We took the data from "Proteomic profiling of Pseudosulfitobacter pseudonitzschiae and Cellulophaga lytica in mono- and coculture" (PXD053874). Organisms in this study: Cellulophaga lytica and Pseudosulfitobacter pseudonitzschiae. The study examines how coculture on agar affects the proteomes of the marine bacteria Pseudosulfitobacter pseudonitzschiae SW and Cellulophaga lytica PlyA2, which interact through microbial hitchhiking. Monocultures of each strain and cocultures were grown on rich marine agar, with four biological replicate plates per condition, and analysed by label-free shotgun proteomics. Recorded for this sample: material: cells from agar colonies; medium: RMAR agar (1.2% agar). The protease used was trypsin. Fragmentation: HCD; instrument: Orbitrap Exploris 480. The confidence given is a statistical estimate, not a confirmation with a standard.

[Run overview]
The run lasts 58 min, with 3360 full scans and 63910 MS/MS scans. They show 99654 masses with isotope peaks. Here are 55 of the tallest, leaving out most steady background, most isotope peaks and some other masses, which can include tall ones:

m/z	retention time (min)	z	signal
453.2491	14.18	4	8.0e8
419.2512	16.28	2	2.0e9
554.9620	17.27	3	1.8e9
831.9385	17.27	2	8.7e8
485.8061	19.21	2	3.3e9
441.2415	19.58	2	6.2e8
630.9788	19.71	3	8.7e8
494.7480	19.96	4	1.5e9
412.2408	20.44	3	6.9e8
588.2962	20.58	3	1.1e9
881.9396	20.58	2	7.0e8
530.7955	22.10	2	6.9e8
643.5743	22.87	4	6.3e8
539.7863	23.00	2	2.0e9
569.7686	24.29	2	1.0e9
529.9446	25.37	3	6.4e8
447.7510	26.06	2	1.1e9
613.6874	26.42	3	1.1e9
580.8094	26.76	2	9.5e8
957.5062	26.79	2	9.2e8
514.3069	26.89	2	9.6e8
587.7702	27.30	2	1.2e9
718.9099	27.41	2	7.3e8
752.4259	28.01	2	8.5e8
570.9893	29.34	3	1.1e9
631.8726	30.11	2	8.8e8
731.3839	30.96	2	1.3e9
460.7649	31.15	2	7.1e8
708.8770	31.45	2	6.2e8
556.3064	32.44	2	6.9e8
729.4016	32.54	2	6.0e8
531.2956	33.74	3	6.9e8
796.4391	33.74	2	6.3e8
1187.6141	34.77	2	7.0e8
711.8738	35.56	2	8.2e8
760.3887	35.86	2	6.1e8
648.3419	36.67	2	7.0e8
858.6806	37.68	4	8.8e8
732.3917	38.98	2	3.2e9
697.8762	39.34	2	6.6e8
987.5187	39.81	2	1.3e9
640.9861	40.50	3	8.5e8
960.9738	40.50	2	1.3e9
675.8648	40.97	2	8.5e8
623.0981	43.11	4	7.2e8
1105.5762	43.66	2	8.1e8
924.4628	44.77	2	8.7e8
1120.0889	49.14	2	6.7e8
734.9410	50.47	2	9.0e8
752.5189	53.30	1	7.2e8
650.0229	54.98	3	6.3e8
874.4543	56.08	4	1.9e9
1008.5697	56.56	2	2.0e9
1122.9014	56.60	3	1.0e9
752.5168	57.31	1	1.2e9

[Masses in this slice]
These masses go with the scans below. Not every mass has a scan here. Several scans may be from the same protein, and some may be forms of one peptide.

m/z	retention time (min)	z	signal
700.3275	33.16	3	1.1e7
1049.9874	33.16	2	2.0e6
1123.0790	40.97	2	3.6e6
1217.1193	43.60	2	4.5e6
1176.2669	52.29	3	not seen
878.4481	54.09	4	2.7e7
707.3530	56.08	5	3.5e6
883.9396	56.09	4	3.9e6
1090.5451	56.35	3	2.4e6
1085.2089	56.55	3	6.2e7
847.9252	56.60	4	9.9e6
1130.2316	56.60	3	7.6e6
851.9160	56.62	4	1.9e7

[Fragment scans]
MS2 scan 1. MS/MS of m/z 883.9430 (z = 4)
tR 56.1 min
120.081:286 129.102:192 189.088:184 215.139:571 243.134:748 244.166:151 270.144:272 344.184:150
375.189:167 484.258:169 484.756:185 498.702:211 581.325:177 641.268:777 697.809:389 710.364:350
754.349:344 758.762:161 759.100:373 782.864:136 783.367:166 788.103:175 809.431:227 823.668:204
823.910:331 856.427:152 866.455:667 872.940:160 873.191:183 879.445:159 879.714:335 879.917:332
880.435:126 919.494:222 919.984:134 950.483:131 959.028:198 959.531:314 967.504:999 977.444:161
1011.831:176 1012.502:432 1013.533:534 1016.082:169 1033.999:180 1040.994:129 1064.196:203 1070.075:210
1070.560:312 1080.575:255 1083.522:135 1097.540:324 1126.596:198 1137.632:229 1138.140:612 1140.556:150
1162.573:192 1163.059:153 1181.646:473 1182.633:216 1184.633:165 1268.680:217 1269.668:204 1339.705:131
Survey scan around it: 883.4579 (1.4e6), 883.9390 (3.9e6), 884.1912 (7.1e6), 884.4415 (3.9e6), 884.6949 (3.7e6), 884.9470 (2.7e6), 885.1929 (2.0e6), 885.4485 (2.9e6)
Putative peptide: IETGVANTGDAVDIIGMGAEKLASTITGVEMFRK plus a potassium ion in place of a proton (+37.956 Da), site not determined
Reliability: 0.90
Explained peaks: Imm-F 120.081 | y1-H2O 129.102 | ST internal 189.088 | a2 215.139 | b2 243.134 | b3 344.184 | y8 2+ 484.258 | y8 2+ iso1 484.756 | y4 581.325 | y5 710.364 | y6 809.431 | y7 866.455 | precursor-H2O 4+ 879.445 | y17 2+ 919.494 | y8-NH3 950.483 | y8 967.504 | y29 3+ 1011.831 | y19 2+ 1013.533 | b21 2+ 1040.994 | y20 2+ 1070.075 | y9 1080.575 | b22 2+ 1097.540 | y21 2+ 1126.596 | y33 3+ 1140.556 | y10 1181.646 | y11 1268.680 | y12 1339.705

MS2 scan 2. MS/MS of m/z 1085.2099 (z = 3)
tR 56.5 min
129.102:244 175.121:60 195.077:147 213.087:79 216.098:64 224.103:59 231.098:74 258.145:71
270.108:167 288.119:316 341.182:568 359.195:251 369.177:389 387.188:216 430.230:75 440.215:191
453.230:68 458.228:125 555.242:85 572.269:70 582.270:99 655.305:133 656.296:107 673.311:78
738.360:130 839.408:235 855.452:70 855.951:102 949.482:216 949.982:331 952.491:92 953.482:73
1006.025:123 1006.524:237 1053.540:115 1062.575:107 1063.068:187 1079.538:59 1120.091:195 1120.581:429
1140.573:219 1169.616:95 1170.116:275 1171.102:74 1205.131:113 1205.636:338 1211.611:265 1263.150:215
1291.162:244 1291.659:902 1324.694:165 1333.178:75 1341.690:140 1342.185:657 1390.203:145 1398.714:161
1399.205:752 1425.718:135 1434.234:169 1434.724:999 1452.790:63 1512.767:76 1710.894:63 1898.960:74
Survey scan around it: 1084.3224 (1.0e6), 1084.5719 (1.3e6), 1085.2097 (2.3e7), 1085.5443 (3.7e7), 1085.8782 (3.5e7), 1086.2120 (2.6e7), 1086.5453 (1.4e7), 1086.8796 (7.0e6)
Putative peptide: ETGVANTGDAVDIIGMGAEKLASTITGVEMFR
Reliability: 0.99
Explained peaks: y1 175.121 | b2-H2O 213.087 | NT internal 216.098 | b2 231.098 | EK internal 258.145 | b3-H2O 270.108 | b3 288.119 | a4 359.195 | b4-H2O 369.177 | b4 387.188 | a5 430.230 | b5-H2O 440.215 | y3 453.230 | b5 458.228 | b6-NH3 555.242 | b6 572.269 | y4 582.270 | b7-H2O 655.305 | b7-NH3 656.296 | b7 673.311 | y6 738.360 | y7 839.408 | y16 2+ 855.452 | y16 2+ iso1 855.951 | y18 2+ 949.482 | y18 2+ iso1 949.982 | y8 952.491 | y19 2+ 1006.025 | y19 2+ iso1 1006.524 | y9 1053.540 | y20 2+ 1062.575 | y20 2+ iso1 1063.068 | precursor-NH3 3+ 1079.538 | y21 2+ 1120.091 | y10 1140.573 | y22 2+ 1169.616 | y23 2+ 1205.131 | y11 1211.611 | y25 2+ 1291.162 | y12 1324.694 | y26-NH3 2+ 1333.178 | y26 2+ 1341.690 | y27-NH3 2+ 1390.203 | y27 2+ 1398.714 | y28-NH3 2+ 1425.718 | y28 2+ 1434.234 | y13 1452.790

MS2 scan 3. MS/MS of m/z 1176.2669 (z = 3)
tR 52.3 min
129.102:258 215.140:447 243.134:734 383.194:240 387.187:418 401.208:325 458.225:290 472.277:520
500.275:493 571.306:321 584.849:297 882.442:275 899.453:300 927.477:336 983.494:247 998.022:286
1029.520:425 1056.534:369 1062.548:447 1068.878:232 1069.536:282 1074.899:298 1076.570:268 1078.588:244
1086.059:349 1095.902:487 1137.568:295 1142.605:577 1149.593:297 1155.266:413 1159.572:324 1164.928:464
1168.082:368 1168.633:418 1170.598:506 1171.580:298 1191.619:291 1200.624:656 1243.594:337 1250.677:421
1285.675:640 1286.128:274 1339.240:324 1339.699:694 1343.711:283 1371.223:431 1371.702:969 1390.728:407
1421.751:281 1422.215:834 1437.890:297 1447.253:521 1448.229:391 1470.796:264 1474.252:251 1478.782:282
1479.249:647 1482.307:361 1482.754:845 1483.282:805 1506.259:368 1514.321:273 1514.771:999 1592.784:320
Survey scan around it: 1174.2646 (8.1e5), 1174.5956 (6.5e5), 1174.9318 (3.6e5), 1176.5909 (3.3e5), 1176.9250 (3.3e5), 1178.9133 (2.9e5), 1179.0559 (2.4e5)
Putative peptide: IETGVANTGDAVDIIGM[Oxidation]GAEKLASTITGVEM[Oxidation]FRK
Reliability: 0.90
Explained peaks: y1-H2O 129.102 | a2 215.140 | b2 243.134 | b4-H2O 383.194 | ETGV internal 387.187 | b4 401.208 | a5 472.277 | b5 500.275 | b6 571.306 | y7 882.442 | y17 2+ 927.477 | y8 983.494 | y19 2+ 1029.520 | y9-H2O 1078.588 | y20 2+ 1086.059 | y21 2+ 1142.605 | precursor-NH3 3+ 1170.598 | y22-NH3 2+ 1191.619 | b13 1243.594 | y26 2+ 1371.223

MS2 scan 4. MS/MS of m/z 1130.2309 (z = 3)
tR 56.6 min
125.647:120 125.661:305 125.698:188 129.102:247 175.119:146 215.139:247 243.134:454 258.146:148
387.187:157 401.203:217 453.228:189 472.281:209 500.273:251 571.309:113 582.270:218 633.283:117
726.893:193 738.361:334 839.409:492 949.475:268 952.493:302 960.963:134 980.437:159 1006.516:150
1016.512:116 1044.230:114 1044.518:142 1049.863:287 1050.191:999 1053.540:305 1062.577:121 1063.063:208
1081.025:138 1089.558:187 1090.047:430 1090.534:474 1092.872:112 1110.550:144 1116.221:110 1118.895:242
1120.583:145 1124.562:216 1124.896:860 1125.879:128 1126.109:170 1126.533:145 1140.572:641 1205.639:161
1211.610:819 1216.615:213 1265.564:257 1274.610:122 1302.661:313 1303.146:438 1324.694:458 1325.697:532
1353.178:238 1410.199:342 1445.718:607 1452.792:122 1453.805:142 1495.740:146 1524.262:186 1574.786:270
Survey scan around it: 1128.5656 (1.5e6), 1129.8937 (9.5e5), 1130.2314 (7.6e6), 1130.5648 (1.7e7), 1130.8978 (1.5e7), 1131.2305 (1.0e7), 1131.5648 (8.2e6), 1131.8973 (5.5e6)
Relative to scan 2, this peptide measures about 135.06 Da heavier. Recurring here: that scan's y7, y8, y9, y10, y11, y12, y13 and y18 2+.
Putative peptide: IETGVANTGDAVDIIGMGAEKLASTITGVEMFR + a sodium ion in place of a proton (+21.982 Da) (site open)
Reliability: 0.90
Explained peaks: y1 175.119 | a2 215.139 | b2 243.134 | TGV internal 258.146 | ETGV internal 387.187 | b4 401.203 | y3 453.228 | b5 500.273 | b6 571.309 | y4 582.270 | y13 2+ 726.893 | y6 738.361 | y7 839.409 | y18 2+ 949.475 | y8 952.493 | b10 980.437 | y9 1053.540 | b22-NH3 2+ 1081.025 | precursor-NH3 3+ 1124.562 | y10 1140.572 | y11 1211.610 | b13 1265.564 | y12 1324.694 | y12 iso1 1325.697 | y13 1452.792 | y13 iso1 1453.805

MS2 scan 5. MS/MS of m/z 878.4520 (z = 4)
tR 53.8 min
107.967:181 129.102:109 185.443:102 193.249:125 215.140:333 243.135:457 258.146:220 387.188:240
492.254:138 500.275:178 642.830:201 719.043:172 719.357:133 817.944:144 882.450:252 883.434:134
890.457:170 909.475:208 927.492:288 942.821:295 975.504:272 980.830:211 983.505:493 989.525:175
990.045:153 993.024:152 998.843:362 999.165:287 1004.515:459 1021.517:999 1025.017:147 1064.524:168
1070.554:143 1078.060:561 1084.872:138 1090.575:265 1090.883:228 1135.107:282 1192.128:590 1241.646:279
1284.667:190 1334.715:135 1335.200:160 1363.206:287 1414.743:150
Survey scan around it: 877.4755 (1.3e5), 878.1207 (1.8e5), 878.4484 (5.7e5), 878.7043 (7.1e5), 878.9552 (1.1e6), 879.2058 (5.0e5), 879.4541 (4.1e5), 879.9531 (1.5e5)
Relative to scan 3, the neutral mass is about 16.00 Da lighter. Shared peaks include scan 3's b2, b5, y7, y8 and y17 2+. Moved by the same mass, divided by the ion's charge: that scan's y19 2+ to 1021.517, y20 2+ to 1078.060, y26 2+ to 1363.206.
Putative peptide: IETGVANTGDAVDIIGMGAEKLASTITGVEM[Oxidation]FRK
Reliability: 0.90
Explained peaks: y1-H2O 129.102 | a2 215.140 | b2 243.135 | EK internal 258.146 | ETGV internal 387.188 | y8 2+ 492.254 | b5 500.275 | y11 2+ 642.830 | y20 3+ 719.043 | y7 882.450 | y16-NH3 2+ 890.457 | y17 2+ 927.492 | y27 3+ 942.821 | y28 3+ 980.830 | y8 983.505 | y19-CH4SO 2+ 989.525 | y18 2+ 993.024 | y29 3+ 1004.515 | y19 2+ 1021.517 | y20 2+ 1078.060 | y22 2+ 1192.128 | y23 2+ 1241.646 | y11 1284.667 | y26 2+ 1363.206

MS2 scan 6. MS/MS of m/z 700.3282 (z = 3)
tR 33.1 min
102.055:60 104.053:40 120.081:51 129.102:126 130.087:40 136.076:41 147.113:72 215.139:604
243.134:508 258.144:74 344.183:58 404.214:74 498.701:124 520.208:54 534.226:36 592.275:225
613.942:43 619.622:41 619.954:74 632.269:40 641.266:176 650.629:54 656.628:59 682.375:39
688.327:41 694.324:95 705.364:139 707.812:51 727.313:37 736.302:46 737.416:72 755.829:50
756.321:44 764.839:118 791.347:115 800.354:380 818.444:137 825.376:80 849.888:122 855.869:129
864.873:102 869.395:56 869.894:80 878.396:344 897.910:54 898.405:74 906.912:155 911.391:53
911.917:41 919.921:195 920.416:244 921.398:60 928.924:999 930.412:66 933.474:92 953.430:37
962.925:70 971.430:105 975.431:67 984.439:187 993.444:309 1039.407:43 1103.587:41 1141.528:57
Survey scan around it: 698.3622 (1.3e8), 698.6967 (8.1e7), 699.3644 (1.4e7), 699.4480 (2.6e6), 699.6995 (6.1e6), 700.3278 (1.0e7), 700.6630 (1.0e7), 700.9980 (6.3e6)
Putative peptide: IETGVANTGDAVDIIGMGAEK with a calcium ion in place of two protons (+37.947 Da); the site is not settled
Reliability: 0.90
Explained peaks: Imm-E 102.055 | Imm-M 104.053 | y1-H2O 129.102 | y1-NH3 130.087 | y1 147.113 | a2 215.139 | b2 243.134 | y2-H2O 258.144 | b3 344.183 | y4 404.214 | y6 592.275 | y19 3+ 619.622 | y19 3+ iso1 619.954 | y7-NH3 688.327 | precursor-H2O 3+ 694.324 | y7 705.364 | y14 2+ 707.812 | y15-H2O 2+ 755.829 | y15-NH3 2+ 756.321 | y15 2+ 764.839 | y16-H2O 2+ 791.347 | y16 2+ 800.354 | y8 818.444 | y17 2+ 849.888 | y18-H2O 2+ 869.395 | y18-NH3 2+ 869.894 | y18 2+ 878.396 | y19-H2O 2+ 919.921 | y19-NH3 2+ 920.416 | y19 2+ 928.924 | y9 933.474 | y20-H2O 2+ 984.439 | y20 2+ 993.444 | y11 1103.587

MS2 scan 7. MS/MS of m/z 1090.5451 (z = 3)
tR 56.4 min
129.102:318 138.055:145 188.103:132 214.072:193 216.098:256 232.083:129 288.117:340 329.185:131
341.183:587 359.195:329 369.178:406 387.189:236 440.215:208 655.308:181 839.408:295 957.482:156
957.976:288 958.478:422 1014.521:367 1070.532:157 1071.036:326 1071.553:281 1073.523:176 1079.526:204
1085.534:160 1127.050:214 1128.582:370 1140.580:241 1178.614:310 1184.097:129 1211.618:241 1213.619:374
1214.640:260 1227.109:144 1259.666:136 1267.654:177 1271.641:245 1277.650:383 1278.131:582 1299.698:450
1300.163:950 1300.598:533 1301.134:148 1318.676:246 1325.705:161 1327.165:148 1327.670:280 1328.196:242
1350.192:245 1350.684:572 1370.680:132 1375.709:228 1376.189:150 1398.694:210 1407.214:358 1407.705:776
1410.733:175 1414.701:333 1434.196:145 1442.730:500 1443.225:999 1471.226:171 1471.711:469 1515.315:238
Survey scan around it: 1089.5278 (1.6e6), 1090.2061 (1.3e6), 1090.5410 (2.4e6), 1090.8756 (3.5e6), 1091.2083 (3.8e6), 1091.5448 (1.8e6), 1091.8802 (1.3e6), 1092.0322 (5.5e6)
Compared with scan 2, the neutral mass is about 16.01 Da heavier. Shared peaks include scan 2's b3, b4, y7, y10 and y11. Shifted by that mass, divided by the ion's charge: scan 2's y18 2+ to 957.482.
Putative peptide: ETGVANTGDAVDIIGM[Oxidation]GAEKLASTITGVEMFR
Reliability: 0.60
Explained peaks: b3 288.117 | a4 359.195 | b4-H2O 369.178 | b4 387.189 | b5-H2O 440.215 | b7-H2O 655.308 | y7 839.408 | y18 2+ 957.482 | y18 2+ iso1 957.976 | y18 2+ iso2 958.478 | y10 1140.580 | y11 1211.618

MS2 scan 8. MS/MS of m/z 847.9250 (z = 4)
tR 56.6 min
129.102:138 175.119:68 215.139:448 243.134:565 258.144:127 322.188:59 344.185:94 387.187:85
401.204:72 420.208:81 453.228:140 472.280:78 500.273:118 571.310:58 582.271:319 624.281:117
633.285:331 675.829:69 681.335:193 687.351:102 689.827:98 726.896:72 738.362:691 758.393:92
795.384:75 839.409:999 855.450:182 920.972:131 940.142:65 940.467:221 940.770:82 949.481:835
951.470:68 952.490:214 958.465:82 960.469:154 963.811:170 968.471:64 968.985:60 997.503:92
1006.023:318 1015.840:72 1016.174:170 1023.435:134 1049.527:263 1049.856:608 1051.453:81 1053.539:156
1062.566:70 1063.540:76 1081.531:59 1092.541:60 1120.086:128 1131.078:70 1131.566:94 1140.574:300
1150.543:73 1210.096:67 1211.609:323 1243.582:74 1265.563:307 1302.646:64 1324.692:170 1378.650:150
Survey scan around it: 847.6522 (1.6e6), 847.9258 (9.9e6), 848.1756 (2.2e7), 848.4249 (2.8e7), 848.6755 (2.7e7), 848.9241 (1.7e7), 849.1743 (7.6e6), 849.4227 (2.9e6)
Same neutral mass as scan 4, in a different charge state and at about the same time. Shared peaks include that scan's y7, y8, y9, y10, y11, y12, y13 2+ and y18 2+.
Putative peptide: IETGVANTGDAVDIIGMGAEKLASTITGVEMFR + a sodium ion in place of a proton (+21.982 Da) (site open)
Reliability: 0.90
Explained peaks: y1 175.119 | a2 215.139 | b2 243.134 | EK internal 258.144 | y2 322.188 | b3 344.185 | ETGV internal 387.187 | b4 401.204 | y7 2+ 420.208 | y3 453.228 | a5 472.280 | b5 500.273 | b6 571.310 | y4 582.271 | y5 681.335 | y13 2+ 726.896 | y6 738.362 | y7 839.409 | y16 2+ 855.450 | y17 2+ 920.972 | y18-H2O 2+ 940.467 | y18 2+ 949.481 | y8 952.490 | y28 3+ 963.811 | y19-NH3 2+ 997.503 | y19 2+ 1006.023 | y30 3+ 1015.840 | y30 3+ iso1 1016.174 | y31 3+ 1049.527 | y31 3+ iso1 1049.856 | y9 1053.539 | y20 2+ 1062.566 | y32 3+ 1092.541 | y21 2+ 1120.086 | y10 1140.574 | b12 1150.543 | b25-H2O 2+ 1210.096 | y11 1211.609 | b13 1265.563 | y12 1324.692 | b14 1378.650

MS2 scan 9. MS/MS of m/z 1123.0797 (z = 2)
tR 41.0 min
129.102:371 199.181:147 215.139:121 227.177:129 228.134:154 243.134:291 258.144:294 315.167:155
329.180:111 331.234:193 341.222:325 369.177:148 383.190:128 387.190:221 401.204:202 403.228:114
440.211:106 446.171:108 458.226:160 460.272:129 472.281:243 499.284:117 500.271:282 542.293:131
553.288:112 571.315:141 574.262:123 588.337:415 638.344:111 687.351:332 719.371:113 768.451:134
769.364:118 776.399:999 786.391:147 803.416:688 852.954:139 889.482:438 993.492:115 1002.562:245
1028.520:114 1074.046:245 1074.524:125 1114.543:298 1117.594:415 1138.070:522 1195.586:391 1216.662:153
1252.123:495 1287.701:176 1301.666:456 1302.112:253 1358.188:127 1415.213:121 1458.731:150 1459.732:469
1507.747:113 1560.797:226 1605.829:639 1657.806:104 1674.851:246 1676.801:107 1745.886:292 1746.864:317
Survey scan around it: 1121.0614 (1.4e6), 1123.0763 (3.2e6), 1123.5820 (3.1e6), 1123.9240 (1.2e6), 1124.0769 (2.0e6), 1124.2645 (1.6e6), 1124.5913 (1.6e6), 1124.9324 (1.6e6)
Relative to scan 4, this peptide measures about 1143.53 Da lighter. The peaks in common include scan 4's b2, b4, b5 and b6.
Putative peptide: IETGVANTGDAVDIIGMGAEKLA
Reliability: 0.99
Explained peaks: II-CO internal 199.181 | a2 215.139 | II internal 227.177 | GVA internal 228.134 | b2 243.134 | EK internal 258.144 | AEK internal 329.180 | y3 331.234 | b4-H2O 383.190 | ETGV internal 387.190 | b4 401.204 | y4 460.272 | b5 500.271 | b6 571.315 | y6 588.337 | y7 719.371 | b8-NH3 769.364 | y8 776.399 | b8 786.391 | y9 889.482 | y21-NH3 2+ 993.492 | y10 1002.562 | y11 1117.594 | y12 1216.662 | y13 1287.701 | y15 1459.732 | y16 1560.797 | b17 1657.806 | y17 1674.851 | y18 1745.886

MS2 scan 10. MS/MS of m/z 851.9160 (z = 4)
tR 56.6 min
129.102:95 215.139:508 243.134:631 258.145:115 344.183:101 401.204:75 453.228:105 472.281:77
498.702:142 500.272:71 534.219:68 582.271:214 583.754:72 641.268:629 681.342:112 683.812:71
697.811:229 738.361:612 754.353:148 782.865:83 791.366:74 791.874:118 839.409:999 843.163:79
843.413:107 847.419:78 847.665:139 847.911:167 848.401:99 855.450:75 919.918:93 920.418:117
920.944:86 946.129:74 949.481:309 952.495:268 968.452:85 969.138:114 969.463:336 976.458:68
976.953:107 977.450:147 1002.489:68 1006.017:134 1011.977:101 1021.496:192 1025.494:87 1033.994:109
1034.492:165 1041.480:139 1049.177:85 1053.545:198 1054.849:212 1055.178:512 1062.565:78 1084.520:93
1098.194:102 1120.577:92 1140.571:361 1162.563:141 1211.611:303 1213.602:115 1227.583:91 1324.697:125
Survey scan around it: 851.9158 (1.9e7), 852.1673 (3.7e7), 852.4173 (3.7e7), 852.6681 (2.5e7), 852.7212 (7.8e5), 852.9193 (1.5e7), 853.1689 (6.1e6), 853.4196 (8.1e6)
Relative to scan 1, the neutral mass is about 128.11 Da lighter. Shared peaks include scan 1's b2 and b3. Shifted by that mass: scan 1's y4 to 453.228 (y3 here), y7 to 738.361 (y6 here), y8 to 839.409 (y7 here), y10 to 1053.545 (y9 here), y11 to 1140.571 (y10 here).
Putative peptide: IETGVANTGDAVDIIGMGAEKLASTITGVEMFR + a potassium ion in place of a proton (+37.956 Da) (site open)
Reliability: 0.90
Explained peaks: a2 215.139 | b2 243.134 | EK internal 258.145 | b3 344.183 | b4 401.204 | y3 453.228 | b5 500.272 | y4 582.271 | y5 681.342 | y6 738.361 | y7 839.409 | precursor-H2O 4+ 847.419 | precursor-NH3 4+ 847.665 | precursor-NH3 4+ iso1 847.911 | y16 2+ 855.450 | y18 2+ 949.481 | y8 952.495 | y28 3+ 969.138 | y19 2+ 1006.017 | y9 1053.545 | y31 3+ 1054.849 | y31 3+ iso1 1055.178 | y20 2+ 1062.565 | y10 1140.571 | y11 1211.611 | y12 1324.697

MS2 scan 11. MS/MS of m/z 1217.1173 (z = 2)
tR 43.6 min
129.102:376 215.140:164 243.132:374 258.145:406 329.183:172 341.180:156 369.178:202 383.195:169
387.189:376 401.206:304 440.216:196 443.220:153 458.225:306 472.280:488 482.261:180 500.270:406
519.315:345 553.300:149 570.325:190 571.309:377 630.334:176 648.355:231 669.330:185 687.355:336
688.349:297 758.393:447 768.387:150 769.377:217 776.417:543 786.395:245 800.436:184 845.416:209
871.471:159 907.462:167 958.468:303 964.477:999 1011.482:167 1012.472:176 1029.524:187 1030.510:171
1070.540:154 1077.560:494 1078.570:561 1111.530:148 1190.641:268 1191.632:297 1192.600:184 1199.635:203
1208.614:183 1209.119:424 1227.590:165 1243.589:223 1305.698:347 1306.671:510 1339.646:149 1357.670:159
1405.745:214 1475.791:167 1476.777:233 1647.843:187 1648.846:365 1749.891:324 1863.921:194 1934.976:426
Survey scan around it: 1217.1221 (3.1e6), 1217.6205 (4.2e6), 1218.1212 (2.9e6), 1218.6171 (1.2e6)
Compared with scan 9, this peptide measures about 188.08 Da heavier. Shared peaks include that scan's b2, b4, b5, b6 and b8. Moved by the same mass: that scan's y3 to 519.315 (y5 here), y4 to 648.355 (y6 here), y6 to 776.417 (y8 here), y7 to 907.462 (y9 here), y8 to 964.477 (y10 here).
Putative peptide: IETGVANTGDAVDIIGMGAEKLAST
Reliability: 0.99
Explained peaks: a2 215.140 | b2 243.132 | EK internal 258.145 | AEK internal 329.183 | b4-H2O 383.195 | ETGV internal 387.189 | b4 401.206 | a5 472.280 | b5-H2O 482.261 | b5 500.270 | y5 519.315 | b6-H2O 553.300 | b6 571.309 | y6-H2O 630.334 | y6 648.355 | y8-H2O 758.393 | b8-H2O 768.387 | b8-NH3 769.377 | y8 776.417 | b8 786.395 | y9 907.462 | y20-H2O 2+ 958.468 | y10 964.477 | b11-H2O 1011.482 | b11-NH3 1012.472 | y11 1077.560 | b22 2+ 1078.570 | b12-NH3 1111.530 | y12 1190.641 | precursor-NH3 2+ 1208.614 | precursor-NH3 2+ iso1 1209.119 | b13 1243.589 | y13 1305.698 | b14-NH3 1339.646 | y15 1475.791 | y17 1647.843 | y17 iso1 1648.846

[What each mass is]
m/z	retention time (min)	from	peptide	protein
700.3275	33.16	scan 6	IETGVANTGDAVDIIGMGAEK with a calcium ion in place of two protons (+37.947 Da); the site is not settled	tuf
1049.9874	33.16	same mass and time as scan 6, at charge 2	IETGVANTGDAVDIIGMGAEK + a calcium ion in place of two protons (+37.947 Da) (site open)	tuf
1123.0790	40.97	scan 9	IETGVANTGDAVDIIGMGAEKLA	tuf
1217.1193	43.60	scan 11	IETGVANTGDAVDIIGMGAEKLAST	tuf
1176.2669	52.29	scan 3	IETGVANTGDAVDIIGM[Oxidation]GAEKLASTITGVEM[Oxidation]FRK	tuf
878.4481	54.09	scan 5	IETGVANTGDAVDIIGMGAEKLASTITGVEM[Oxidation]FRK	tuf
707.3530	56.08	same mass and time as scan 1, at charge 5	IETGVANTGDAVDIIGMGAEKLASTITGVEMFRK and a potassium ion in place of a proton (+37.956 Da), position not fixed by the fragments	tuf
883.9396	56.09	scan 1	IETGVANTGDAVDIIGMGAEKLASTITGVEMFRK, carrying a potassium ion in place of a proton (+37.956 Da) at an undetermined site	tuf
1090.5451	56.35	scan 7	ETGVANTGDAVDIIGM[Oxidation]GAEKLASTITGVEMFR (uncertain)	tuf, if the peptide is right
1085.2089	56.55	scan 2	ETGVANTGDAVDIIGMGAEKLASTITGVEMFR	tuf
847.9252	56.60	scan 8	IETGVANTGDAVDIIGMGAEKLASTITGVEMFR, carrying a sodium ion in place of a proton (+21.982 Da) at an undetermined site	tuf
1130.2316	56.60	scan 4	IETGVANTGDAVDIIGMGAEKLASTITGVEMFR with a sodium ion in place of a proton (+21.982 Da); the site is not settled	tuf
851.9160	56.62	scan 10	IETGVANTGDAVDIIGMGAEKLASTITGVEMFR, carrying a potassium ion in place of a proton (+37.956 Da) at an undetermined site	tuf

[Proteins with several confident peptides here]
- Scans 1, 2, 3, 4, 5, 6, 8, 9, 10 and 11: 6 peptides of Elongation factor Tu (tuf, F0RA37). These scans cover residues 232-265 of its 395 residues. Scan 7 may belong here too.